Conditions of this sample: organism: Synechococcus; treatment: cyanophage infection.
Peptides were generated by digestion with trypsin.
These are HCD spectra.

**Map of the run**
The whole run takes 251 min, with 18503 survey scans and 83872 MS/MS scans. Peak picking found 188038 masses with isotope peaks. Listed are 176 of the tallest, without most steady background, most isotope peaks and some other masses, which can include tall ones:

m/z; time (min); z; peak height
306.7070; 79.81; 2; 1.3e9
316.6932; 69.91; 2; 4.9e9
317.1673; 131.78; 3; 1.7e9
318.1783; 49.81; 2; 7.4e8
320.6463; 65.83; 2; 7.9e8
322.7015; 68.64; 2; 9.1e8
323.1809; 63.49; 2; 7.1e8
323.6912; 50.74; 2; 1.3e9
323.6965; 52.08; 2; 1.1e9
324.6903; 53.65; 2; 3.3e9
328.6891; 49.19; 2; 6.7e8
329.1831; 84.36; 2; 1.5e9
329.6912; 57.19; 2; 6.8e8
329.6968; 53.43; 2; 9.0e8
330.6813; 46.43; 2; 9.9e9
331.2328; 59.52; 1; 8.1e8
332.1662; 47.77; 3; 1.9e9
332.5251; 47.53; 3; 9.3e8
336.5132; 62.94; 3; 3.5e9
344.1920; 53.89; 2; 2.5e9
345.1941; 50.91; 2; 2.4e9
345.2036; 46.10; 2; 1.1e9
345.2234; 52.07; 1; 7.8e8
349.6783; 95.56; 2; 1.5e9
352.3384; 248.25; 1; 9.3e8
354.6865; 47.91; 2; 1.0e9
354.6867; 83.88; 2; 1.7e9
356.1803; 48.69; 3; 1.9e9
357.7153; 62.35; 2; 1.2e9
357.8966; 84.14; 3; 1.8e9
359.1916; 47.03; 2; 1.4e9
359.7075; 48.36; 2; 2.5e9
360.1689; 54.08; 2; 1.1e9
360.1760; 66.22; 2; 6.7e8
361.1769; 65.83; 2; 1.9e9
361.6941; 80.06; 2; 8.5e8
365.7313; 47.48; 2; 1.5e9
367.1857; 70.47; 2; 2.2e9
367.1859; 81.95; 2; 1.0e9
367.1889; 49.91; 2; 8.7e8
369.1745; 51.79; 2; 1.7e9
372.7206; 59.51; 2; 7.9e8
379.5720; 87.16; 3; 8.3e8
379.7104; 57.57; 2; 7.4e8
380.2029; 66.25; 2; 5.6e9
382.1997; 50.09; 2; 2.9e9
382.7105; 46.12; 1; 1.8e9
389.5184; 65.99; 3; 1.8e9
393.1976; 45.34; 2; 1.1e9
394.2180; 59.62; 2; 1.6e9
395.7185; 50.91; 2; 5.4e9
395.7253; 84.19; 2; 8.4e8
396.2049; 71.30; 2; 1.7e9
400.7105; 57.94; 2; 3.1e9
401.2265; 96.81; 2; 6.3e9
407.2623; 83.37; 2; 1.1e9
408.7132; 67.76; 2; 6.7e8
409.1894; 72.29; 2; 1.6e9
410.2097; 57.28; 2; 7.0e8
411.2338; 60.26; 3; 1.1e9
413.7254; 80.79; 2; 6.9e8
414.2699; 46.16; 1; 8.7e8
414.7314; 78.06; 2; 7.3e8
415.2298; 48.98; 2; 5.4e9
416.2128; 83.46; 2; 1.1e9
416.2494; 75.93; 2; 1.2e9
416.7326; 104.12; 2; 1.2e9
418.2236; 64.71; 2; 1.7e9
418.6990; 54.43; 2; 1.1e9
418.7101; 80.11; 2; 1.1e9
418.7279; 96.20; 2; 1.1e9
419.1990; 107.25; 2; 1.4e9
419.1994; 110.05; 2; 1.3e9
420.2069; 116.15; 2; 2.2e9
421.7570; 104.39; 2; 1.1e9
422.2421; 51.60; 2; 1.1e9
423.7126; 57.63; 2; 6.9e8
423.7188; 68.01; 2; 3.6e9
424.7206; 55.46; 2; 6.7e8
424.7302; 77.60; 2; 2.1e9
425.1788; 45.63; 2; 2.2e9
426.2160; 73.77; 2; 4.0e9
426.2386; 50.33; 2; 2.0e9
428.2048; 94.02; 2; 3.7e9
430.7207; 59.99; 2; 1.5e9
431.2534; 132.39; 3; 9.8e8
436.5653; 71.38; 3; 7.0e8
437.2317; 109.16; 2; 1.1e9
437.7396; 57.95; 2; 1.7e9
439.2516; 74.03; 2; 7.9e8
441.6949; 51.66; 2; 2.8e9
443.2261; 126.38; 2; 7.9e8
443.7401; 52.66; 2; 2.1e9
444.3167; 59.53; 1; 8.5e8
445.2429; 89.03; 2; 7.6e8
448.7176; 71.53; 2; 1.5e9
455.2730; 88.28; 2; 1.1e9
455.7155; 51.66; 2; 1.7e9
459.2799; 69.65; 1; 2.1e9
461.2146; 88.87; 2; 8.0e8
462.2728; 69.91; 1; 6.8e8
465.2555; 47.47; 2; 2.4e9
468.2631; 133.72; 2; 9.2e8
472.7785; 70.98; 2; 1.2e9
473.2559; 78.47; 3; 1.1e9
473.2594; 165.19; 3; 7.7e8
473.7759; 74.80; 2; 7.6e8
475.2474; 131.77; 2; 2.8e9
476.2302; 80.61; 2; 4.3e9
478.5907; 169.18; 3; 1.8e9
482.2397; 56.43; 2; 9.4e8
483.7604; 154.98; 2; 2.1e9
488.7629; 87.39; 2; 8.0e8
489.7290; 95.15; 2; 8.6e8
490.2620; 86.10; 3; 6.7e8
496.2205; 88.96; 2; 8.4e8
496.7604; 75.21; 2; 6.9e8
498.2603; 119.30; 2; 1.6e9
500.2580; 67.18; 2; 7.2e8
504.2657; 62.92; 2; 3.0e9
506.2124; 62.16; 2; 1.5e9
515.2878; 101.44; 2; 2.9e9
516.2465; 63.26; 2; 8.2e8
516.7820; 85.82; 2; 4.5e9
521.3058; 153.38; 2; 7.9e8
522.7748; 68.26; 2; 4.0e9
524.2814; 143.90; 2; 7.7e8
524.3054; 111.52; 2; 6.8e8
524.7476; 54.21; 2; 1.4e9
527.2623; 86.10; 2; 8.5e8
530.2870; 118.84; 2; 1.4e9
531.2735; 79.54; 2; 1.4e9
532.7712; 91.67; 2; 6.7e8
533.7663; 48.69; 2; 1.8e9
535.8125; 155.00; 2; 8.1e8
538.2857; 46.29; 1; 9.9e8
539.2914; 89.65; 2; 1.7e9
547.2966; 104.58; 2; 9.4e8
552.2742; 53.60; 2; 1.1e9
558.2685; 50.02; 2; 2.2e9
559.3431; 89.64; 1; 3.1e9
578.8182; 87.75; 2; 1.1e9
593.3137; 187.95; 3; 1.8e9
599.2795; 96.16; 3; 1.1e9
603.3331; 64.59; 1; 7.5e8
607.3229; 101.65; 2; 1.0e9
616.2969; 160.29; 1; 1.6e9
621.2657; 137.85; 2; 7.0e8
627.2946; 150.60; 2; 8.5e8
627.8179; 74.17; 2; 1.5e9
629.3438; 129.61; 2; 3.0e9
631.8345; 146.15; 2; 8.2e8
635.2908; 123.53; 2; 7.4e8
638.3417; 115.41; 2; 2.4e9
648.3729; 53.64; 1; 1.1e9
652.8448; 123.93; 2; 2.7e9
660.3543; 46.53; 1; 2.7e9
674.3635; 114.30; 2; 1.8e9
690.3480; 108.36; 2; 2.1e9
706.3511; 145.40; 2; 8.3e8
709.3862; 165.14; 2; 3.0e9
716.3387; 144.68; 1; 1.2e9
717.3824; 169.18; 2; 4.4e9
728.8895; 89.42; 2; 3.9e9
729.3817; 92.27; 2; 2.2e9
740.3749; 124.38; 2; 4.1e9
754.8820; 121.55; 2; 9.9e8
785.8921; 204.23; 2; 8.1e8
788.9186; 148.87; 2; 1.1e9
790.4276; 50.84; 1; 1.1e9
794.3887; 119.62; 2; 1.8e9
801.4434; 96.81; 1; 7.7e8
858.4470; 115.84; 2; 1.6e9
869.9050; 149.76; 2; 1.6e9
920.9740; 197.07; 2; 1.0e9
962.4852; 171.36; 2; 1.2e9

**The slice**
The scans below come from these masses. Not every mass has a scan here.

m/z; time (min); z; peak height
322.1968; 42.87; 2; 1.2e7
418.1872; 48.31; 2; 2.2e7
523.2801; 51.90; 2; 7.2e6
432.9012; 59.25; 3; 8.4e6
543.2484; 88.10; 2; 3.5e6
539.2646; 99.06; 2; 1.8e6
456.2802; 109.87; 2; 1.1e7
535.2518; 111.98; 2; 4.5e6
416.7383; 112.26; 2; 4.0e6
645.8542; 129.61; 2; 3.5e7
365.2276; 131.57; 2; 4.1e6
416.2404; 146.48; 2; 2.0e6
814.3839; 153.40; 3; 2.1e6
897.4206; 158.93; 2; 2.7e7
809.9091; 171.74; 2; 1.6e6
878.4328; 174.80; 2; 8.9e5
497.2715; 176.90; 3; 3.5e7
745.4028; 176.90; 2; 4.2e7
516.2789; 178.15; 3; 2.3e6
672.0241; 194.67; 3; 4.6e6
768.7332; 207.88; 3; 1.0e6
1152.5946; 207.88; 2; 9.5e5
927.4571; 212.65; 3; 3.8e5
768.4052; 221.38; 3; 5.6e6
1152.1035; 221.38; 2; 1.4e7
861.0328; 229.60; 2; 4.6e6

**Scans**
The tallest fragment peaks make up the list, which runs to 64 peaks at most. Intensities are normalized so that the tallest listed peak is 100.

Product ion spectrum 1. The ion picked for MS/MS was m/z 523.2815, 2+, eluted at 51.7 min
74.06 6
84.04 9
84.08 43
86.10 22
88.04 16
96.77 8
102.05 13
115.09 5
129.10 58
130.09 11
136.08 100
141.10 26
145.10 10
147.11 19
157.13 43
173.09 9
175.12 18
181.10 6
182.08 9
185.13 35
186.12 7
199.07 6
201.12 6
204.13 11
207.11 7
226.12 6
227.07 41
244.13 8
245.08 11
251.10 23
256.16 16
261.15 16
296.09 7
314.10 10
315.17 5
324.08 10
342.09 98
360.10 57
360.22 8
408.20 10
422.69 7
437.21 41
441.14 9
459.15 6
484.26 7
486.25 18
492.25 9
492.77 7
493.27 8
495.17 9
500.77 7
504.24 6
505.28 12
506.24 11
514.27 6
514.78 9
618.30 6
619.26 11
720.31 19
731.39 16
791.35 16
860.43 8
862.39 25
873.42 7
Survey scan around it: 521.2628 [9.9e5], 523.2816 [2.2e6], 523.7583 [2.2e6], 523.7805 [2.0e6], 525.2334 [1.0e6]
Fragment annotation: 129.10 -> y1-18; 84.08 -> K-17 immonium; 86.10 -> L/I immonium; 147.11 -> y1; 731.39 -> y7; 261.15 -> y3; 102.05 -> E immonium; 130.09 -> y1-17; 204.13 -> y2; 84.04 -> E-18 immonium; 244.13 -> y3-17; 360.22 -> y4; 860.43 -> y8; 186.12 -> y2-18; 514.27 -> precursor-18^2+; 618.30 -> y6; 315.17 -> b2
Suggested sequence: K[Carbamidomethyl]EIEEVGGK, probability 0.25 or [Carbamidomethyl]-KEIEEVGGK, probability 0.15
These differ only in where the modification sits.

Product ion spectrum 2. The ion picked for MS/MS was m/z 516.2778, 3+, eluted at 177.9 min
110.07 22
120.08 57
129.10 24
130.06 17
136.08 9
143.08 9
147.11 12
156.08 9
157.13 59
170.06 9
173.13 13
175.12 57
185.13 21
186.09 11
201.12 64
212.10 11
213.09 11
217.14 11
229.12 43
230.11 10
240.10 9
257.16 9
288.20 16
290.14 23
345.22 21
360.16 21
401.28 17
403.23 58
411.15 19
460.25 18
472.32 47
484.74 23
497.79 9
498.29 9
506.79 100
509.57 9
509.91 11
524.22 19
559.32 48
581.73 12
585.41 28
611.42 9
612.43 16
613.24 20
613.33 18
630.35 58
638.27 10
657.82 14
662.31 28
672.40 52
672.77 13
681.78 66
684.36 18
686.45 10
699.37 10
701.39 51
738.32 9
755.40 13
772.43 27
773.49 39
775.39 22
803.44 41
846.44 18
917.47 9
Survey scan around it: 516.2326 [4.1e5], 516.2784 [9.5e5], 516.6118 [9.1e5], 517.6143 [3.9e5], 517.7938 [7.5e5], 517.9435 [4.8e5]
Fragment annotation: 630.35 -> y5; 403.23 -> y3; 175.12 -> y1; 120.08 -> b2-18^2+; 701.39 -> y6; 662.31 -> b5; 772.43 -> y7; 290.14 -> y2; 775.39 -> b6; 613.33 -> y5-17; 846.44 -> b7; 684.36 -> y6-17; 755.40 -> y7-17; 917.47 -> b8; 257.16 -> b2
Suggested sequence: AK[Carbamidomethyl]FEELAANLIDR, probability 0.50 or [Carbamidomethyl]-AKFEELAANLIDR, probability 0.15
These differ only in where the modification sits.

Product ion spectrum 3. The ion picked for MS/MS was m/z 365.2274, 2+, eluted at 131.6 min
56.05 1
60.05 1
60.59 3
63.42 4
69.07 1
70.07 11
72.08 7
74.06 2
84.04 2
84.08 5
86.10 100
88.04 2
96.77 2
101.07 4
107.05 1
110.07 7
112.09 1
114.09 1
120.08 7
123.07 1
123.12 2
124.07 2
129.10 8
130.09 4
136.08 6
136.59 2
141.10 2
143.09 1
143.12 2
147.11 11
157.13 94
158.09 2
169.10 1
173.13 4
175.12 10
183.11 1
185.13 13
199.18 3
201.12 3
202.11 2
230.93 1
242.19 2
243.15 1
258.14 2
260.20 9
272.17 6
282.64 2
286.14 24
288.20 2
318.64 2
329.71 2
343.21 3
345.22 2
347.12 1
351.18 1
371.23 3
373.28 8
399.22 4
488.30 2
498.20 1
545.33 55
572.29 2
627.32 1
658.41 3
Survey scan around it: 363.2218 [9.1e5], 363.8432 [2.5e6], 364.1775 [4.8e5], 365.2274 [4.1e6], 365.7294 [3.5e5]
Fragment annotation: 86.10 -> L/I immonium; 157.13 -> a2; 545.33 -> y5; 286.14 -> IGD internal; 185.13 -> b2; 147.11 -> y1; 260.20 -> y2; 129.10 -> y1-18; 373.28 -> y3; 84.08 -> K-17 immonium; 399.22 -> IGDL internal; 130.09 -> y1-17; 658.41 -> y6; 329.71 -> y6^2+; 242.19 -> y2-18; 88.04 -> D immonium; 488.30 -> y4
Suggested sequence: AIGDLLK, probability 0.99

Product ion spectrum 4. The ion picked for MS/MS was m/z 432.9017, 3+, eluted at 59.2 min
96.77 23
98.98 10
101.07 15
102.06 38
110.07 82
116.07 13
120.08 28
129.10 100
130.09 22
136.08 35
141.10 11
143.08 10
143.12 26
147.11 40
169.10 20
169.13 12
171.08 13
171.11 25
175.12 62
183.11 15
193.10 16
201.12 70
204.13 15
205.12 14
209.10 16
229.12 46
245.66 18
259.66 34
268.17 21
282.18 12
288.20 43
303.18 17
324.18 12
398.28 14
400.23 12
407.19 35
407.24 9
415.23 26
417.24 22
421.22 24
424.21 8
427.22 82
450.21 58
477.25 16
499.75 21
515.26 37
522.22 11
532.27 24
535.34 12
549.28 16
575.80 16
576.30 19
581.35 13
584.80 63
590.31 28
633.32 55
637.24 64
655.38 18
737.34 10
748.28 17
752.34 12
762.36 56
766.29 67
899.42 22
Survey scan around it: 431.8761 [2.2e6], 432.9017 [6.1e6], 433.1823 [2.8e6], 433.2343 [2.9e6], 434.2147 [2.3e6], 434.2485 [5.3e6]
Fragment annotation: 110.07 -> H immonium; 427.22 -> precursor-17^3+; 584.80 -> y10^2+; 175.12 -> y1; 450.21 -> y7^2+; 762.36 -> y6; 633.32 -> y5; 288.20 -> y2; 102.06 -> E immonium; 259.66 -> b5-17^2+; 143.12 -> AV-28 internal; 171.11 -> AV internal; 532.27 -> y4; 899.42 -> y7; 417.24 -> y3; 499.75 -> y8^2+; 268.17 -> b5^2+; 576.30 -> y10-18^2+ isotope; 549.28 -> y9^2+; 575.80 -> y10-18^2+; 183.11 -> b2-17; 398.28 -> b4; 282.18 -> b3-17; 535.34 -> b5; 324.18 -> b6-17^2+; 141.10 -> b3-18^2+; 407.24 -> AVVH internal
Suggested sequence: KAVVHETDELR, probability 0.99

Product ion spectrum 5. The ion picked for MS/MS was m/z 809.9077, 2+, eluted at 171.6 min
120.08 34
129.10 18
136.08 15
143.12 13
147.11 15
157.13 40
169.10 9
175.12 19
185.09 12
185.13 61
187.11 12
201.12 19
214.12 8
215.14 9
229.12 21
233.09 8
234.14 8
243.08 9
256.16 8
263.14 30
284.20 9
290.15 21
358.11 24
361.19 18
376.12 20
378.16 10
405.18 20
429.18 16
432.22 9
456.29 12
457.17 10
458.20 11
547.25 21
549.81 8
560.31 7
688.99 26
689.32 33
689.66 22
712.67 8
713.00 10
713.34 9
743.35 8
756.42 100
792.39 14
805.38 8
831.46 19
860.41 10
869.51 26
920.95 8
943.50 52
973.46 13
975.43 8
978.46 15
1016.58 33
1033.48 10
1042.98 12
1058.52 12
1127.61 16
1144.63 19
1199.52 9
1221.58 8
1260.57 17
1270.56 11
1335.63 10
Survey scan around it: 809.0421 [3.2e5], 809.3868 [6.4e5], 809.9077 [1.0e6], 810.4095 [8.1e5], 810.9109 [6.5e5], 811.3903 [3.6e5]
Fragment annotation: 756.42 -> y7; 120.08 -> F immonium; 1016.58 -> y9; 869.51 -> y8; 358.11 -> b3-18; 376.12 -> b3; 1144.63 -> y10; 129.10 -> y1-18; 1127.61 -> y10-17; 147.11 -> y1; 457.17 -> b4-18; 243.08 -> b2-18; 233.09 -> a2; 560.31 -> y5
Suggested sequence: EMDVQFIPVEQGVK, probability 0.99
Likely co-fragmented peptide: IDIEDSGIVTIASHDGAAADEAQK, charge 3, m/z 809.39; its peaks: 229.12 -> b2; 860.41 -> y9; 975.43 -> y10; 1199.52 -> y12; 1270.56 -> y13

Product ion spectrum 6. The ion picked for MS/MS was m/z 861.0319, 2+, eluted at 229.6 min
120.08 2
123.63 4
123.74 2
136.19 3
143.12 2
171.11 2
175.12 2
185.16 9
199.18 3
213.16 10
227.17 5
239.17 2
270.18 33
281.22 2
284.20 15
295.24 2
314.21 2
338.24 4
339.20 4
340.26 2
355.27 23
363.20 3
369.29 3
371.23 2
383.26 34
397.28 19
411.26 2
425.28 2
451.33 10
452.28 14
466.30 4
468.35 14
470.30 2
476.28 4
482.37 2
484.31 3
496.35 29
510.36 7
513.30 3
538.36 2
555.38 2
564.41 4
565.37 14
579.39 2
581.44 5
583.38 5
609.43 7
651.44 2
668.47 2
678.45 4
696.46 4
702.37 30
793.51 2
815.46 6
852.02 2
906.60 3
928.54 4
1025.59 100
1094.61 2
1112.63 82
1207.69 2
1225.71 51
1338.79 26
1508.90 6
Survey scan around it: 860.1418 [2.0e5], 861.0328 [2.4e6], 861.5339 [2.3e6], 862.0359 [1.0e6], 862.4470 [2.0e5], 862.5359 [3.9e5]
Fragment annotation: 1025.59 -> y9; 1112.63 -> y10; 1225.71 -> y11; 383.26 -> b4; 270.18 -> b3; 702.37 -> y6; 496.35 -> b5; 1338.79 -> y12; 355.27 -> a4; 397.28 -> GLLL internal; 284.20 -> GLL internal; 468.35 -> a5; 213.16 -> b2; 185.16 -> a2; 609.43 -> b6; 1508.90 -> y14; 815.46 -> y7; 227.17 -> LL internal; 581.44 -> a6; 696.46 -> b7; 476.28 -> y4; 678.45 -> b7-18; 928.54 -> y8; 199.18 -> LL-28 internal; 513.30 -> y9^2+; 363.20 -> y3; 906.60 -> b9; 175.12 -> y1; 171.11 -> GL internal; 411.26 -> LLSP internal; 852.02 -> precursor-18^2+; 314.21 -> LLS internal; 340.26 -> LLL internal; 793.51 -> b8; 668.47 -> a7; 1094.61 -> y10-18; 143.12 -> GL-28 internal; 1207.69 -> y11-18
Suggested sequence: IVGLLLSPLLPELSTR, probability 0.99

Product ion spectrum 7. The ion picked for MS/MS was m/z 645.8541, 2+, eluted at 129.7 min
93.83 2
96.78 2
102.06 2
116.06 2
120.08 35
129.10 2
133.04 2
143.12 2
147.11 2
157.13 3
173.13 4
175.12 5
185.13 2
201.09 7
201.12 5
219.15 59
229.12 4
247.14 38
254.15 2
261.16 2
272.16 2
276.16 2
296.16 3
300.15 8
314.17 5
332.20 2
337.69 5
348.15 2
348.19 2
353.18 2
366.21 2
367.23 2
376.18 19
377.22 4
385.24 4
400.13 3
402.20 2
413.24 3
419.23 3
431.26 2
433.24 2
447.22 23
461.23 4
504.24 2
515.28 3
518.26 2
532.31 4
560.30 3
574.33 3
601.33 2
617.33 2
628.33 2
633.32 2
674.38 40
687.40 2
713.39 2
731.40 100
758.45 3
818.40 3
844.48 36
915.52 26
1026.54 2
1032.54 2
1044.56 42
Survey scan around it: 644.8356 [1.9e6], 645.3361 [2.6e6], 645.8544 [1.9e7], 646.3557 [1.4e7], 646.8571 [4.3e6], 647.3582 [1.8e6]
Fragment annotation: 731.40 -> y7; 219.15 -> a2; 1044.56 -> y10; 674.38 -> y6; 247.14 -> b2; 844.48 -> y8; 120.08 -> F immonium; 915.52 -> y9; 447.22 -> b4; 376.18 -> b3; 300.15 -> VEA internal; 201.09 -> EA internal; 201.12 -> TV internal; 314.17 -> EAL internal; 175.12 -> y1; 337.69 -> y6^2+; 229.12 -> VE internal; 173.13 -> TV-28 internal; 532.31 -> a5; 560.30 -> b5; 296.16 -> EAL-18 internal; 157.13 -> AL-28 internal; 419.23 -> a4; 413.24 -> VEAL internal; 102.06 -> E immonium; 1026.54 -> y10-18; 366.21 -> y7^2+; 185.13 -> AL internal; 276.16 -> y2; 713.39 -> y7-18; 348.19 -> a3; 617.33 -> b6
Suggested sequence: FVEALGPTVTTR, probability 0.99

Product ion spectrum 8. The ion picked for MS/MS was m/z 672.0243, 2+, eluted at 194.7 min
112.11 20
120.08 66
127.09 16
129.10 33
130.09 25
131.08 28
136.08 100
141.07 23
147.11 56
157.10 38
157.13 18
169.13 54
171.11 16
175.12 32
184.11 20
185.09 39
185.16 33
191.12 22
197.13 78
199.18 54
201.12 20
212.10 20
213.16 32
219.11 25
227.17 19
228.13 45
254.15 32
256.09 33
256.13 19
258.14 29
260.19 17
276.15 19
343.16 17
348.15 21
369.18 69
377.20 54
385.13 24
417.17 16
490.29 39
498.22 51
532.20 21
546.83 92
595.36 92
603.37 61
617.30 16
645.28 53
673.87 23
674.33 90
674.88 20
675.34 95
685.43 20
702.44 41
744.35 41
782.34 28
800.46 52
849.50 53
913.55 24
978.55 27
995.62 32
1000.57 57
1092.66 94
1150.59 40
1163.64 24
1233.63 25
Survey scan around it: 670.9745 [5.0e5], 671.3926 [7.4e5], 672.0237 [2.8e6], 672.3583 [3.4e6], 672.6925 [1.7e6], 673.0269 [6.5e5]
Fragment annotation: no assignments
Suggested sequence: no peptide assigned

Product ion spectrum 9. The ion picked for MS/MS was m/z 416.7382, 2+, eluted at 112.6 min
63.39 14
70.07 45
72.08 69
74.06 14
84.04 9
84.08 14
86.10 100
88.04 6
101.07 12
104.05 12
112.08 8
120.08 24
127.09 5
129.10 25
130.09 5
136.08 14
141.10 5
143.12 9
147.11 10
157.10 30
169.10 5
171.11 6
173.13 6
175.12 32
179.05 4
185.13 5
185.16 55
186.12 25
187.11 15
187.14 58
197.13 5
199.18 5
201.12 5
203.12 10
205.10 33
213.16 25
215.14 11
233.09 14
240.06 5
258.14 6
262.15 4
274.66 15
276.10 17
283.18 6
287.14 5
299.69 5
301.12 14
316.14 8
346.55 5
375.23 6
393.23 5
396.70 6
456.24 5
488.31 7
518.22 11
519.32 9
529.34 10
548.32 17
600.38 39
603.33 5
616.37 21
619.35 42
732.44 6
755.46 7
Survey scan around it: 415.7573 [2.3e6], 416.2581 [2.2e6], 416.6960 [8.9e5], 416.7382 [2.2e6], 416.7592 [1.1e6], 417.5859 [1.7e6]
Fragment annotation: no assignments
Suggested sequence: no peptide assigned

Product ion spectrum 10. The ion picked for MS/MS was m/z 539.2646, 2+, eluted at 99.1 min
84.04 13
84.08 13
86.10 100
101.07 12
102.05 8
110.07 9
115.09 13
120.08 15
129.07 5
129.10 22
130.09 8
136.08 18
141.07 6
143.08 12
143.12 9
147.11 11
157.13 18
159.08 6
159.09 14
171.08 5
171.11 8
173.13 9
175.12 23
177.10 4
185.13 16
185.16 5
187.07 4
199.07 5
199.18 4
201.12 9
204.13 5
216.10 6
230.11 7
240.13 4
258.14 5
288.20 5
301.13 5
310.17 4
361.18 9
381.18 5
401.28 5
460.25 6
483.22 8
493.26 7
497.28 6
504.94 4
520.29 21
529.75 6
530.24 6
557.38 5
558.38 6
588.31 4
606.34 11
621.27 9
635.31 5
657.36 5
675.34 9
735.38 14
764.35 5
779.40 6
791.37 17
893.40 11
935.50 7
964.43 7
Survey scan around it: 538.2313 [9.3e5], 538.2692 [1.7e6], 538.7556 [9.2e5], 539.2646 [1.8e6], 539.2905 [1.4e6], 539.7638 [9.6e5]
Fragment annotation: no assignments
Suggested sequence: unknown

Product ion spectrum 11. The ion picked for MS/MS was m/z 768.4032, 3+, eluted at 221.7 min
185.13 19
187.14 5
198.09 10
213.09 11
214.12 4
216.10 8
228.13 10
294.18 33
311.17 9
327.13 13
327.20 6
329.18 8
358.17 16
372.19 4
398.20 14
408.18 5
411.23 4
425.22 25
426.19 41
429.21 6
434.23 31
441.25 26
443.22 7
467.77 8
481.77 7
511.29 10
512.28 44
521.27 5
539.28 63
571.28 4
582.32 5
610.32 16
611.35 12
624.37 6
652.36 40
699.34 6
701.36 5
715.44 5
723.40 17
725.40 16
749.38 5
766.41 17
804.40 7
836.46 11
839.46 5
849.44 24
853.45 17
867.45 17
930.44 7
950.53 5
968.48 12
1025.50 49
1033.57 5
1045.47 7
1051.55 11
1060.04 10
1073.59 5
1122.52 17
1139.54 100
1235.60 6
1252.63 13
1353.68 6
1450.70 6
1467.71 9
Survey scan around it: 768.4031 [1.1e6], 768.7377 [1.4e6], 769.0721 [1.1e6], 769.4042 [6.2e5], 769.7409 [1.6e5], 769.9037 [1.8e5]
Fragment annotation: 1139.54 -> y10; 539.28 -> PDGGVI internal; 1025.50 -> y9; 512.28 -> y4; 426.19 -> PDGGV internal; 294.18 -> y2; 441.25 -> y3; 185.13 -> b2; 853.45 -> y7; 1122.52 -> y10-17; 723.40 -> b8; 610.32 -> b7; 725.40 -> y6; 1252.63 -> y11; 327.13 -> PDGG internal; 968.48 -> y8; 213.09 -> PD internal; 228.13 -> IN internal; 198.09 -> NT-18 internal; 1060.04 -> y20^2+; 1467.71 -> y13; 311.17 -> INT-18 internal; 216.10 -> NT internal; 329.18 -> INT internal; 443.22 -> NTLN internal; 1353.68 -> y12; 327.20 -> GGVI internal; 1450.70 -> y13-17; 1235.60 -> y11-17; 1033.57 -> b11-18; 582.32 -> a7; 950.53 -> b10; 214.12 -> NV internal
Suggested sequence: ALPDGGVIINTLNGDQNVAFFK, probability 0.99

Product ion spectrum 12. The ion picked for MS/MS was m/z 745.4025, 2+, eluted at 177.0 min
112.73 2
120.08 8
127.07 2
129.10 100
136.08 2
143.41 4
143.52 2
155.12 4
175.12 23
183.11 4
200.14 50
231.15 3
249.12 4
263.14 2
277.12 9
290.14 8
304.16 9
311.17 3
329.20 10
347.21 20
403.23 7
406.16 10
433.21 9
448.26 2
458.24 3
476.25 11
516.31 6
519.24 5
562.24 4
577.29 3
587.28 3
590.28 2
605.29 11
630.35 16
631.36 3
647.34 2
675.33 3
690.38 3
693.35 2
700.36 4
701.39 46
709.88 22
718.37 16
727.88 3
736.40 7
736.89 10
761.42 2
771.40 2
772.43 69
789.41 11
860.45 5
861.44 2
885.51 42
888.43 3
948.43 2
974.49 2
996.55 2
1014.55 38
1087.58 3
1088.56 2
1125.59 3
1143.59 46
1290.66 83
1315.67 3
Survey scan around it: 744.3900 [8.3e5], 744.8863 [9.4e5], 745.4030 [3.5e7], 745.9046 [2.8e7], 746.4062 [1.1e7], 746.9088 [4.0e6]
Fragment annotation: 1290.66 -> y11; 772.43 -> y7; 200.14 -> b2; 1143.59 -> y10; 701.39 -> y6; 885.51 -> y8; 1014.55 -> y9; 175.12 -> y1; 709.88 -> y12^2+; 347.21 -> b3; 718.37 -> b6; 630.35 -> y5; 605.29 -> b5; 789.41 -> b7; 476.25 -> b4; 736.89 -> precursor-17^2+; 406.16 -> FEE internal; 329.20 -> b3-18; 277.12 -> FE internal; 290.14 -> y2; 120.08 -> F immonium; 736.40 -> precursor-18^2+; 403.23 -> y3; 516.31 -> y4; 519.24 -> FEEL internal; 860.45 -> b8; 183.11 -> b2-17; 249.12 -> FE-28 internal; 700.36 -> b6-18; 690.38 -> a6; 1087.58 -> b10; 587.28 -> b5-18; 458.24 -> b4-18; 1125.59 -> y10-18; 577.29 -> a5; 974.49 -> b9; 996.55 -> y9-18; 448.26 -> a4; 761.42 -> a7; 771.40 -> b7-18
Suggested sequence: AKFEELAANLIDR, probability 0.99

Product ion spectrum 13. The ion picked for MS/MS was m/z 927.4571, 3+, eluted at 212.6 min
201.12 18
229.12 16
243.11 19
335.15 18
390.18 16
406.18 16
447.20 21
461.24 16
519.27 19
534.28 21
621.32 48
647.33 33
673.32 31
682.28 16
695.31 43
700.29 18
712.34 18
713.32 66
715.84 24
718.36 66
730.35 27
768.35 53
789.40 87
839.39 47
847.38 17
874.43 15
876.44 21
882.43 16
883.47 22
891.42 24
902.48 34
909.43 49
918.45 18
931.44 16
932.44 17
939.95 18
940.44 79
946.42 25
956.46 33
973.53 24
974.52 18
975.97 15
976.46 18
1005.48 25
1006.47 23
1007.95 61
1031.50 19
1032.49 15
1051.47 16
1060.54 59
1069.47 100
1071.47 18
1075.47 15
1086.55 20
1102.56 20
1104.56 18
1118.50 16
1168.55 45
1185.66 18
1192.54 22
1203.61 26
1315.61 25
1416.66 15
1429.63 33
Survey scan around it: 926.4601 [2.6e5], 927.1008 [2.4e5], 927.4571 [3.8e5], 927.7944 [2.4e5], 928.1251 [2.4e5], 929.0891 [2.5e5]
Fragment annotation: 789.40 -> y7; 718.36 -> y6; 1060.54 -> b9; 902.48 -> y8; 647.33 -> y5; 1203.61 -> y11; 973.53 -> y9; 715.84 -> b13^2+; 1006.47 -> y18^2+; 1102.56 -> y10; 519.27 -> y4; 939.95 -> b17^2+; 335.15 -> y2; 406.18 -> y3; 931.44 -> b17-17^2+
Suggested sequence: SVITRPDYQPSDAFTEALAAQLAC[Carbamidomethyl]R, probability 0.98

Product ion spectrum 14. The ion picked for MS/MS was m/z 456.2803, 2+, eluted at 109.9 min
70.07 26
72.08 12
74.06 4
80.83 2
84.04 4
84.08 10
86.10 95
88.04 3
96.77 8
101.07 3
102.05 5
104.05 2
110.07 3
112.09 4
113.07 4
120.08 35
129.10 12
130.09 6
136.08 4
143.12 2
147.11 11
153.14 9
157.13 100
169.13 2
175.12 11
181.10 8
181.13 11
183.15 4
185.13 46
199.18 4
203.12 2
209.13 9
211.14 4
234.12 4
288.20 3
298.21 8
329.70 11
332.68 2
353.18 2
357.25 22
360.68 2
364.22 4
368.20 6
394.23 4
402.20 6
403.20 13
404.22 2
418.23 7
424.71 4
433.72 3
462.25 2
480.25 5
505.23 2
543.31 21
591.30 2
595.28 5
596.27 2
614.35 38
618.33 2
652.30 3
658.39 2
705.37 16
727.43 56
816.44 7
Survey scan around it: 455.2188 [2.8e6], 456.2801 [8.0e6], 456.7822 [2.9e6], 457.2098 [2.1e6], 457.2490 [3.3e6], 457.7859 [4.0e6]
Fragment annotation: 157.13 -> a2; 86.10 -> L/I immonium; 727.43 -> y7; 185.13 -> b2; 614.35 -> y6; 70.07 -> P immonium; 357.25 -> y3; 543.31 -> y5; 129.10 -> y1-18; 147.11 -> y1; 84.08 -> K-17 immonium; 298.21 -> b3; 130.09 -> y1-17; 102.05 -> E immonium; 84.04 -> E-18 immonium; 211.14 -> PI internal; 364.22 -> y7^2+; 183.15 -> PI-28 internal
Suggested sequence: AILAGEPIK, probability 0.98

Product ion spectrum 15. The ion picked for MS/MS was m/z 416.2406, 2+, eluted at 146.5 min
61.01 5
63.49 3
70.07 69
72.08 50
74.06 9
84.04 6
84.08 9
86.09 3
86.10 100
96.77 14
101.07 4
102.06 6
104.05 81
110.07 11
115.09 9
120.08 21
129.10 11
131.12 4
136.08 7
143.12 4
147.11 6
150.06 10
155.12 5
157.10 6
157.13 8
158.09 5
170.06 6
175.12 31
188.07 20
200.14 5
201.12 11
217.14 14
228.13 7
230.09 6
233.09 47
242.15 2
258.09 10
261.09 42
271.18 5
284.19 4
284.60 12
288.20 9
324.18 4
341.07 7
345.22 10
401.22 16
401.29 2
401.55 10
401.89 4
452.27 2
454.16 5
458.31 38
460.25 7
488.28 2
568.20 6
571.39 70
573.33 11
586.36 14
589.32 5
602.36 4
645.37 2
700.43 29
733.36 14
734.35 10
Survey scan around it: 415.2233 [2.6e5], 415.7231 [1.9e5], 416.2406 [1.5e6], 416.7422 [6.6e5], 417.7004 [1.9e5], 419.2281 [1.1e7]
Fragment annotation: 86.10 -> L/I immonium; 104.05 -> M immonium; 571.39 -> y5; 233.09 -> a2; 261.09 -> b2; 458.31 -> y4; 175.12 -> y1; 700.43 -> y6; 288.20 -> y2; 102.06 -> E immonium; 84.04 -> E-18 immonium; 158.09 -> y1-17; 271.18 -> y2-17; 284.19 -> LGL internal; 401.29 -> y3
Suggested sequence: MELGLIR, probability 0.99

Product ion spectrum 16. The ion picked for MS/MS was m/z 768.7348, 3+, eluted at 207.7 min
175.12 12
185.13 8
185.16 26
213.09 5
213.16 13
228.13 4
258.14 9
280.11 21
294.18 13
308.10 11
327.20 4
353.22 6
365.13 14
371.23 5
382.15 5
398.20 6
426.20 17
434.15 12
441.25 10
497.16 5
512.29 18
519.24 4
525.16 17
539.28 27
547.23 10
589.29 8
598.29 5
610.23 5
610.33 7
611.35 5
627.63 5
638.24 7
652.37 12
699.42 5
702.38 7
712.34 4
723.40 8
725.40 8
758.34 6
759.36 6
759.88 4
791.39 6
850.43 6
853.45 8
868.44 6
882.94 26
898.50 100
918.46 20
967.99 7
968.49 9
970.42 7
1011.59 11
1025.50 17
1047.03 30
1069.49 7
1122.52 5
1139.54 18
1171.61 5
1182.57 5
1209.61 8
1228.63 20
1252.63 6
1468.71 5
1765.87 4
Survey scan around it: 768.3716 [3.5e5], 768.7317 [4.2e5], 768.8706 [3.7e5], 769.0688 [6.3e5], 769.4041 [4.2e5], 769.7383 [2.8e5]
Compared with scan 11, this peptide measures about 0.99 Da heavier. Shared peaks include scan 11's y3, y4, y6, y7, y8, y9, y10 and y11. Shifted by that mass: that scan's y13 to 1468.71.
Fragment annotation: 539.28 -> PDGGVI internal; 1139.54 -> y10; 512.29 -> y4; 1025.50 -> y9; 426.20 -> PDGGV internal; 294.18 -> y2; 441.25 -> y3; 968.49 -> y8; 853.45 -> y7; 725.40 -> y6; 185.13 -> b2; 723.40 -> b8; 791.39 -> y14^2+; 1252.63 -> y11; 1468.71 -> y13; 611.35 -> y5; 1122.52 -> y10-17; 327.20 -> GGVI internal
Suggested sequence: ALPDGGVIIN[Deamidated]TLNGDQNVAFFK, probability 0.85 or ALPDGGVIINTLNGDQNVAFFK at M+1, probability 0.10
Deamidation and a 13C precursor both add about 1 Da.

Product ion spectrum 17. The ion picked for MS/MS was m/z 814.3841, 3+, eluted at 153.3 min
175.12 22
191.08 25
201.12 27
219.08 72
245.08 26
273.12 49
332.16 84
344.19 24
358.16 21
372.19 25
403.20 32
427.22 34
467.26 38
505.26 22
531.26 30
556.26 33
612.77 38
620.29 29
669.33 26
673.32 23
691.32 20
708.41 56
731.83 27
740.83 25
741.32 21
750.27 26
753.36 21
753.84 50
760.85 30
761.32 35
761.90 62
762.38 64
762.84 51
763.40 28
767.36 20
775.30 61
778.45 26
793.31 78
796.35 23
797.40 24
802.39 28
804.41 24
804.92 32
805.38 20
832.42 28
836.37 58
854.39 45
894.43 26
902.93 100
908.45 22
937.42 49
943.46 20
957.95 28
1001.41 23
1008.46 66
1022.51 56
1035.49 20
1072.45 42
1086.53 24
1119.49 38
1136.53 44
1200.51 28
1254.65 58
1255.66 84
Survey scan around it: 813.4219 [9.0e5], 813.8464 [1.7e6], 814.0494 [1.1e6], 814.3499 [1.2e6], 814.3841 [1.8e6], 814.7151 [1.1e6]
Fragment annotation: no assignments
Suggested sequence: no peptide assigned

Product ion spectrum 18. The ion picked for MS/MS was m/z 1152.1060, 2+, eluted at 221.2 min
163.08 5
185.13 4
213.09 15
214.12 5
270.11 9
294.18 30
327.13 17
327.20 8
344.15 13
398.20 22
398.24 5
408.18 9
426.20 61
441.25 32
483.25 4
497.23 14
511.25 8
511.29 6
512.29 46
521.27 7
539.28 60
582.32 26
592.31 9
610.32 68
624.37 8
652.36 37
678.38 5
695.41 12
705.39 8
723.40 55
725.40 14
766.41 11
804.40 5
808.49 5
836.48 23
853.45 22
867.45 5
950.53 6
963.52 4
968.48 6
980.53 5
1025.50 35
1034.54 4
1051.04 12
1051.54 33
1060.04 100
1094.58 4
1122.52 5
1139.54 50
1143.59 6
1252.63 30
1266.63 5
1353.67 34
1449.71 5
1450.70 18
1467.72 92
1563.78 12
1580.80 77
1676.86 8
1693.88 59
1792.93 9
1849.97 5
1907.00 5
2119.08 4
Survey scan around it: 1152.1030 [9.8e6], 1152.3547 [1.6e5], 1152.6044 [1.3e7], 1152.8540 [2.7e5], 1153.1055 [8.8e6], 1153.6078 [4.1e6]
The same neutral mass as scan 11, in a different charge state. The peaks in common include that scan's y7, y8, y9, y10, y11, y12, y13 and y20^2+.
Fragment annotation: 1060.04 -> y20^2+; 1467.72 -> y13; 1580.80 -> y14; 610.32 -> b7; 426.20 -> PDGGV internal; 539.28 -> PDGGVI internal; 1693.88 -> y15; 723.40 -> b8; 1139.54 -> y10; 512.29 -> y4; 1025.50 -> y9; 1353.67 -> y12; 1051.54 -> y20-17^2+; 441.25 -> y3; 1252.63 -> y11; 294.18 -> y2; 582.32 -> a7; 836.48 -> b9; 853.45 -> y7; 1450.70 -> y13-17; 327.13 -> PDGG internal; 213.09 -> PD internal; 725.40 -> y6; 695.41 -> a8; 1051.04 -> y20-18^2+; 1563.78 -> y14-17; 592.31 -> b7-18; 270.11 -> PDG internal; 1676.86 -> y15-17; 511.25 -> b6; 327.20 -> GGVI internal; 705.39 -> b8-18; 968.48 -> y8; 1143.59 -> precursor-17^2+; 950.53 -> b10; 1849.97 -> y17; 808.49 -> a9; 1449.71 -> y13-18; 1122.52 -> y10-17; 214.12 -> NV internal; 1907.00 -> y18; 1034.54 -> b11-17; 185.13 -> b2; 483.25 -> a6; 2119.08 -> y20
Suggested sequence: ALPDGGVIINTLNGDQNVAFFK, probability 0.99

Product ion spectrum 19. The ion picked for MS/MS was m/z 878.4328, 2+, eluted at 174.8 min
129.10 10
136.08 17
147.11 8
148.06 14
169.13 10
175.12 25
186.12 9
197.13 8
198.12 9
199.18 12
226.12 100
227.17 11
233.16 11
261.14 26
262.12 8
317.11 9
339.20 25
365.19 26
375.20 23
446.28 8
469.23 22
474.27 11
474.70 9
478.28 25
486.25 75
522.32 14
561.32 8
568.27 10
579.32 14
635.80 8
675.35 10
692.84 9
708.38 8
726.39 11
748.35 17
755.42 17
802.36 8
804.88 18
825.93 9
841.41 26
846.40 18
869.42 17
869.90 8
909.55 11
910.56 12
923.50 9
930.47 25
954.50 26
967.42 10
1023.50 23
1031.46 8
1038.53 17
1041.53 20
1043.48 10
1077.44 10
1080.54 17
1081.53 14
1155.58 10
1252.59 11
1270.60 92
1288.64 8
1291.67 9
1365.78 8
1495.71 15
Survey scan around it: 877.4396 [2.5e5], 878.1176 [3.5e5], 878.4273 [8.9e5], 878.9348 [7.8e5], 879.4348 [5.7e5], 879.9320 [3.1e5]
Fragment annotation: 226.12 -> PQ internal; 1270.60 -> b12; 486.25 -> y4; 261.14 -> y2; 841.41 -> b7; 954.50 -> b8; 365.19 -> b3; 478.28 -> b4; 339.20 -> PQL internal; 469.23 -> y4-17; 1041.53 -> b9; 1080.54 -> b10-18; 869.42 -> precursor-18^2+; 748.35 -> b14^2+; 1495.71 -> b14; 1081.53 -> b10-17; 579.32 -> b5; 148.06 -> y1; 1252.59 -> b12-18; 726.39 -> b6; 1155.58 -> b11; 198.12 -> PQ-28 internal; 317.11 -> SGGD internal; 561.32 -> b5-18; 802.36 -> y8; 708.38 -> b6-18; 635.80 -> b12^2+
Suggested sequence: VQHITFDLSGGDPQLE, probability 0.99

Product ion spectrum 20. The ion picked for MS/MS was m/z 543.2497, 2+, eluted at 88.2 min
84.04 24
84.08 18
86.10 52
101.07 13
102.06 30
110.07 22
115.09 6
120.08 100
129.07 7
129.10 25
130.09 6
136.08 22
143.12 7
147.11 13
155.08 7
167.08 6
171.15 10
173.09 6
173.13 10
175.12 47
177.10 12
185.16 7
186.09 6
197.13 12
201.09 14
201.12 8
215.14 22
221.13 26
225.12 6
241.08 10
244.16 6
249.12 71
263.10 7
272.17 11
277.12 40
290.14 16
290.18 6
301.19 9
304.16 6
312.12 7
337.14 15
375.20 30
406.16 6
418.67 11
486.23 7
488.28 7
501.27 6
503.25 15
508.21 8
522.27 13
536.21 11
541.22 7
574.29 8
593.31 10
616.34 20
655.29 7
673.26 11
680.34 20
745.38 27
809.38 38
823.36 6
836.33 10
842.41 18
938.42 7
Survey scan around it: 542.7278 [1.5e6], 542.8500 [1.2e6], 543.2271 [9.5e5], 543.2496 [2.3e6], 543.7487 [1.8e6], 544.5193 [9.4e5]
Fragment annotation: 120.08 -> F immonium; 249.12 -> a2; 86.10 -> L/I immonium; 175.12 -> y1; 277.12 -> b2; 809.38 -> y7; 102.06 -> E immonium; 745.38 -> y7-64; 84.04 -> E-18 immonium; 680.34 -> y6; 616.34 -> y6-64; 522.27 -> y4; 593.31 -> y5; 938.42 -> y8; 406.16 -> b3
Suggested sequence: FEESASLM[Oxidation]R, probability 0.99

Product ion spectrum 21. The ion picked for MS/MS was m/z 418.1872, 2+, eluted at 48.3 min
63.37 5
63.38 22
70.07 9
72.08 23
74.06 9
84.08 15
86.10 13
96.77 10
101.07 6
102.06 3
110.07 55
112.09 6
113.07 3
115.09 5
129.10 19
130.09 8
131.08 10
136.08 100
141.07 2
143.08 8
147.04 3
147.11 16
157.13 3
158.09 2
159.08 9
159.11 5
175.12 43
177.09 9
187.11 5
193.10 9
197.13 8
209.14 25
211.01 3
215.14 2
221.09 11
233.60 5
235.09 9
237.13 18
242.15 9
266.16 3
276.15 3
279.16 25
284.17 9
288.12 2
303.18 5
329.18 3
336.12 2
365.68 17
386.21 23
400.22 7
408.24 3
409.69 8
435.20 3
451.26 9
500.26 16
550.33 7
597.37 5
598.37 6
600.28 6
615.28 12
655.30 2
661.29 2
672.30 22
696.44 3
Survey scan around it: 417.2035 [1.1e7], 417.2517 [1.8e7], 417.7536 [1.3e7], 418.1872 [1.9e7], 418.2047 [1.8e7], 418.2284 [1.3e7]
Fragment annotation: 136.08 -> Y immonium; 175.12 -> y1; 386.21 -> y3; 672.30 -> y6; 500.26 -> y4; 615.28 -> y5; 221.09 -> b2; 70.07 -> P immonium; 193.10 -> a2; 112.09 -> R-17 immonium; 336.12 -> b3; 158.09 -> y1-17
Suggested sequence: YGDNPNR, probability 0.99
Likely co-fragmented peptide: HVTLVHK, charge 2, m/z 417.25; its peaks: 147.11 -> y1; 237.13 -> b2; 284.17 -> y2; 451.26 -> b4; 550.33 -> b5; 597.37 -> y5; 696.44 -> y6

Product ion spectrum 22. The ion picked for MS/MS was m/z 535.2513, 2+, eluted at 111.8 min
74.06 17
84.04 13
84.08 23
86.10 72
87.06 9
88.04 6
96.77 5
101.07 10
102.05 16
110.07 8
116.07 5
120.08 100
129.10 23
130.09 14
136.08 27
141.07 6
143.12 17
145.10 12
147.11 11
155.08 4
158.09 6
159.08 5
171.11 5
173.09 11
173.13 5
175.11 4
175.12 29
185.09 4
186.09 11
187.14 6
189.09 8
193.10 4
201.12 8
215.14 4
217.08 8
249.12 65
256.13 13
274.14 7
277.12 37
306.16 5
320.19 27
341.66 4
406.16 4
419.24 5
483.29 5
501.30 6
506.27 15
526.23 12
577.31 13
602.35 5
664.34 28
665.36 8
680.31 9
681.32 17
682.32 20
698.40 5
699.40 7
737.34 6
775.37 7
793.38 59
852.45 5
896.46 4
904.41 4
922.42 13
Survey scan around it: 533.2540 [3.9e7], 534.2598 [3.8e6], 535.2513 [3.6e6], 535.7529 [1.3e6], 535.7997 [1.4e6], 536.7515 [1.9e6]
Compared with scan 20, the neutral mass is about 16.00 Da lighter. Shared peaks include that scan's b2, b3 and y1. Moved by the same mass: scan 20's y4 to 506.27, y5 to 577.31, y6 to 664.34, y7 to 793.38, y8 to 922.42.
Fragment annotation: 120.08 -> F immonium; 86.10 -> L/I immonium; 249.12 -> a2; 793.38 -> y7; 277.12 -> b2; 175.12 -> y1; 664.34 -> y6; 102.05 -> E immonium; 506.27 -> y4; 84.04 -> E-18 immonium; 577.31 -> y5; 922.42 -> y8; 189.09 -> ES-28 internal; 217.08 -> ES internal; 201.12 -> SL internal; 775.37 -> y7-18; 158.09 -> y1-17; 141.07 -> SA-18 internal; 173.13 -> SL-28 internal; 159.08 -> SA internal; 419.24 -> y3; 306.16 -> y2; 406.16 -> b3; 904.41 -> y8-18
Suggested sequence: FEESASLMR, probability 0.99

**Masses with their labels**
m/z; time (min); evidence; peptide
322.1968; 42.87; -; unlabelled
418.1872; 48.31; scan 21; YGDNPNR
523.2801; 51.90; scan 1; K[Carbamidomethyl]EIEEVGGK (only a guess)
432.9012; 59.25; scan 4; KAVVHETDELR
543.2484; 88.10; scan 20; FEESASLM[Oxidation]R
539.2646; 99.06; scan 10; unlabelled
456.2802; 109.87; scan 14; AILAGEPIK
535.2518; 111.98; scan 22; FEESASLMR
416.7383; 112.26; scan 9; unlabelled
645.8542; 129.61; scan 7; FVEALGPTVTTR
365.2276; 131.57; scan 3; AIGDLLK
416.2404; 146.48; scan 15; MELGLIR
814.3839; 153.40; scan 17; unlabelled
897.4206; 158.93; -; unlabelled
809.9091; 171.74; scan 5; EMDVQFIPVEQGVK
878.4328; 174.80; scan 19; VQHITFDLSGGDPQLE
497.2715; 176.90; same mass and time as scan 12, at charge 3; AKFEELAANLIDR
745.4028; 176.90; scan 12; AKFEELAANLIDR
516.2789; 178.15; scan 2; AK[Carbamidomethyl]FEELAANLIDR (uncertain)
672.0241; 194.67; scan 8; unlabelled
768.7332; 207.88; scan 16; ALPDGGVIIN[Deamidated]TLNGDQNVAFFK
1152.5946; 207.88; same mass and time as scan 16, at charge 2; ALPDGGVIIN[Deamidated]TLNGDQNVAFFK
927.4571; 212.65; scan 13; SVITRPDYQPSDAFTEALAAQLAC[Carbamidomethyl]R
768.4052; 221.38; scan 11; ALPDGGVIINTLNGDQNVAFFK
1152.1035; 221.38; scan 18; ALPDGGVIINTLNGDQNVAFFK
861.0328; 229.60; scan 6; IVGLLLSPLLPELSTR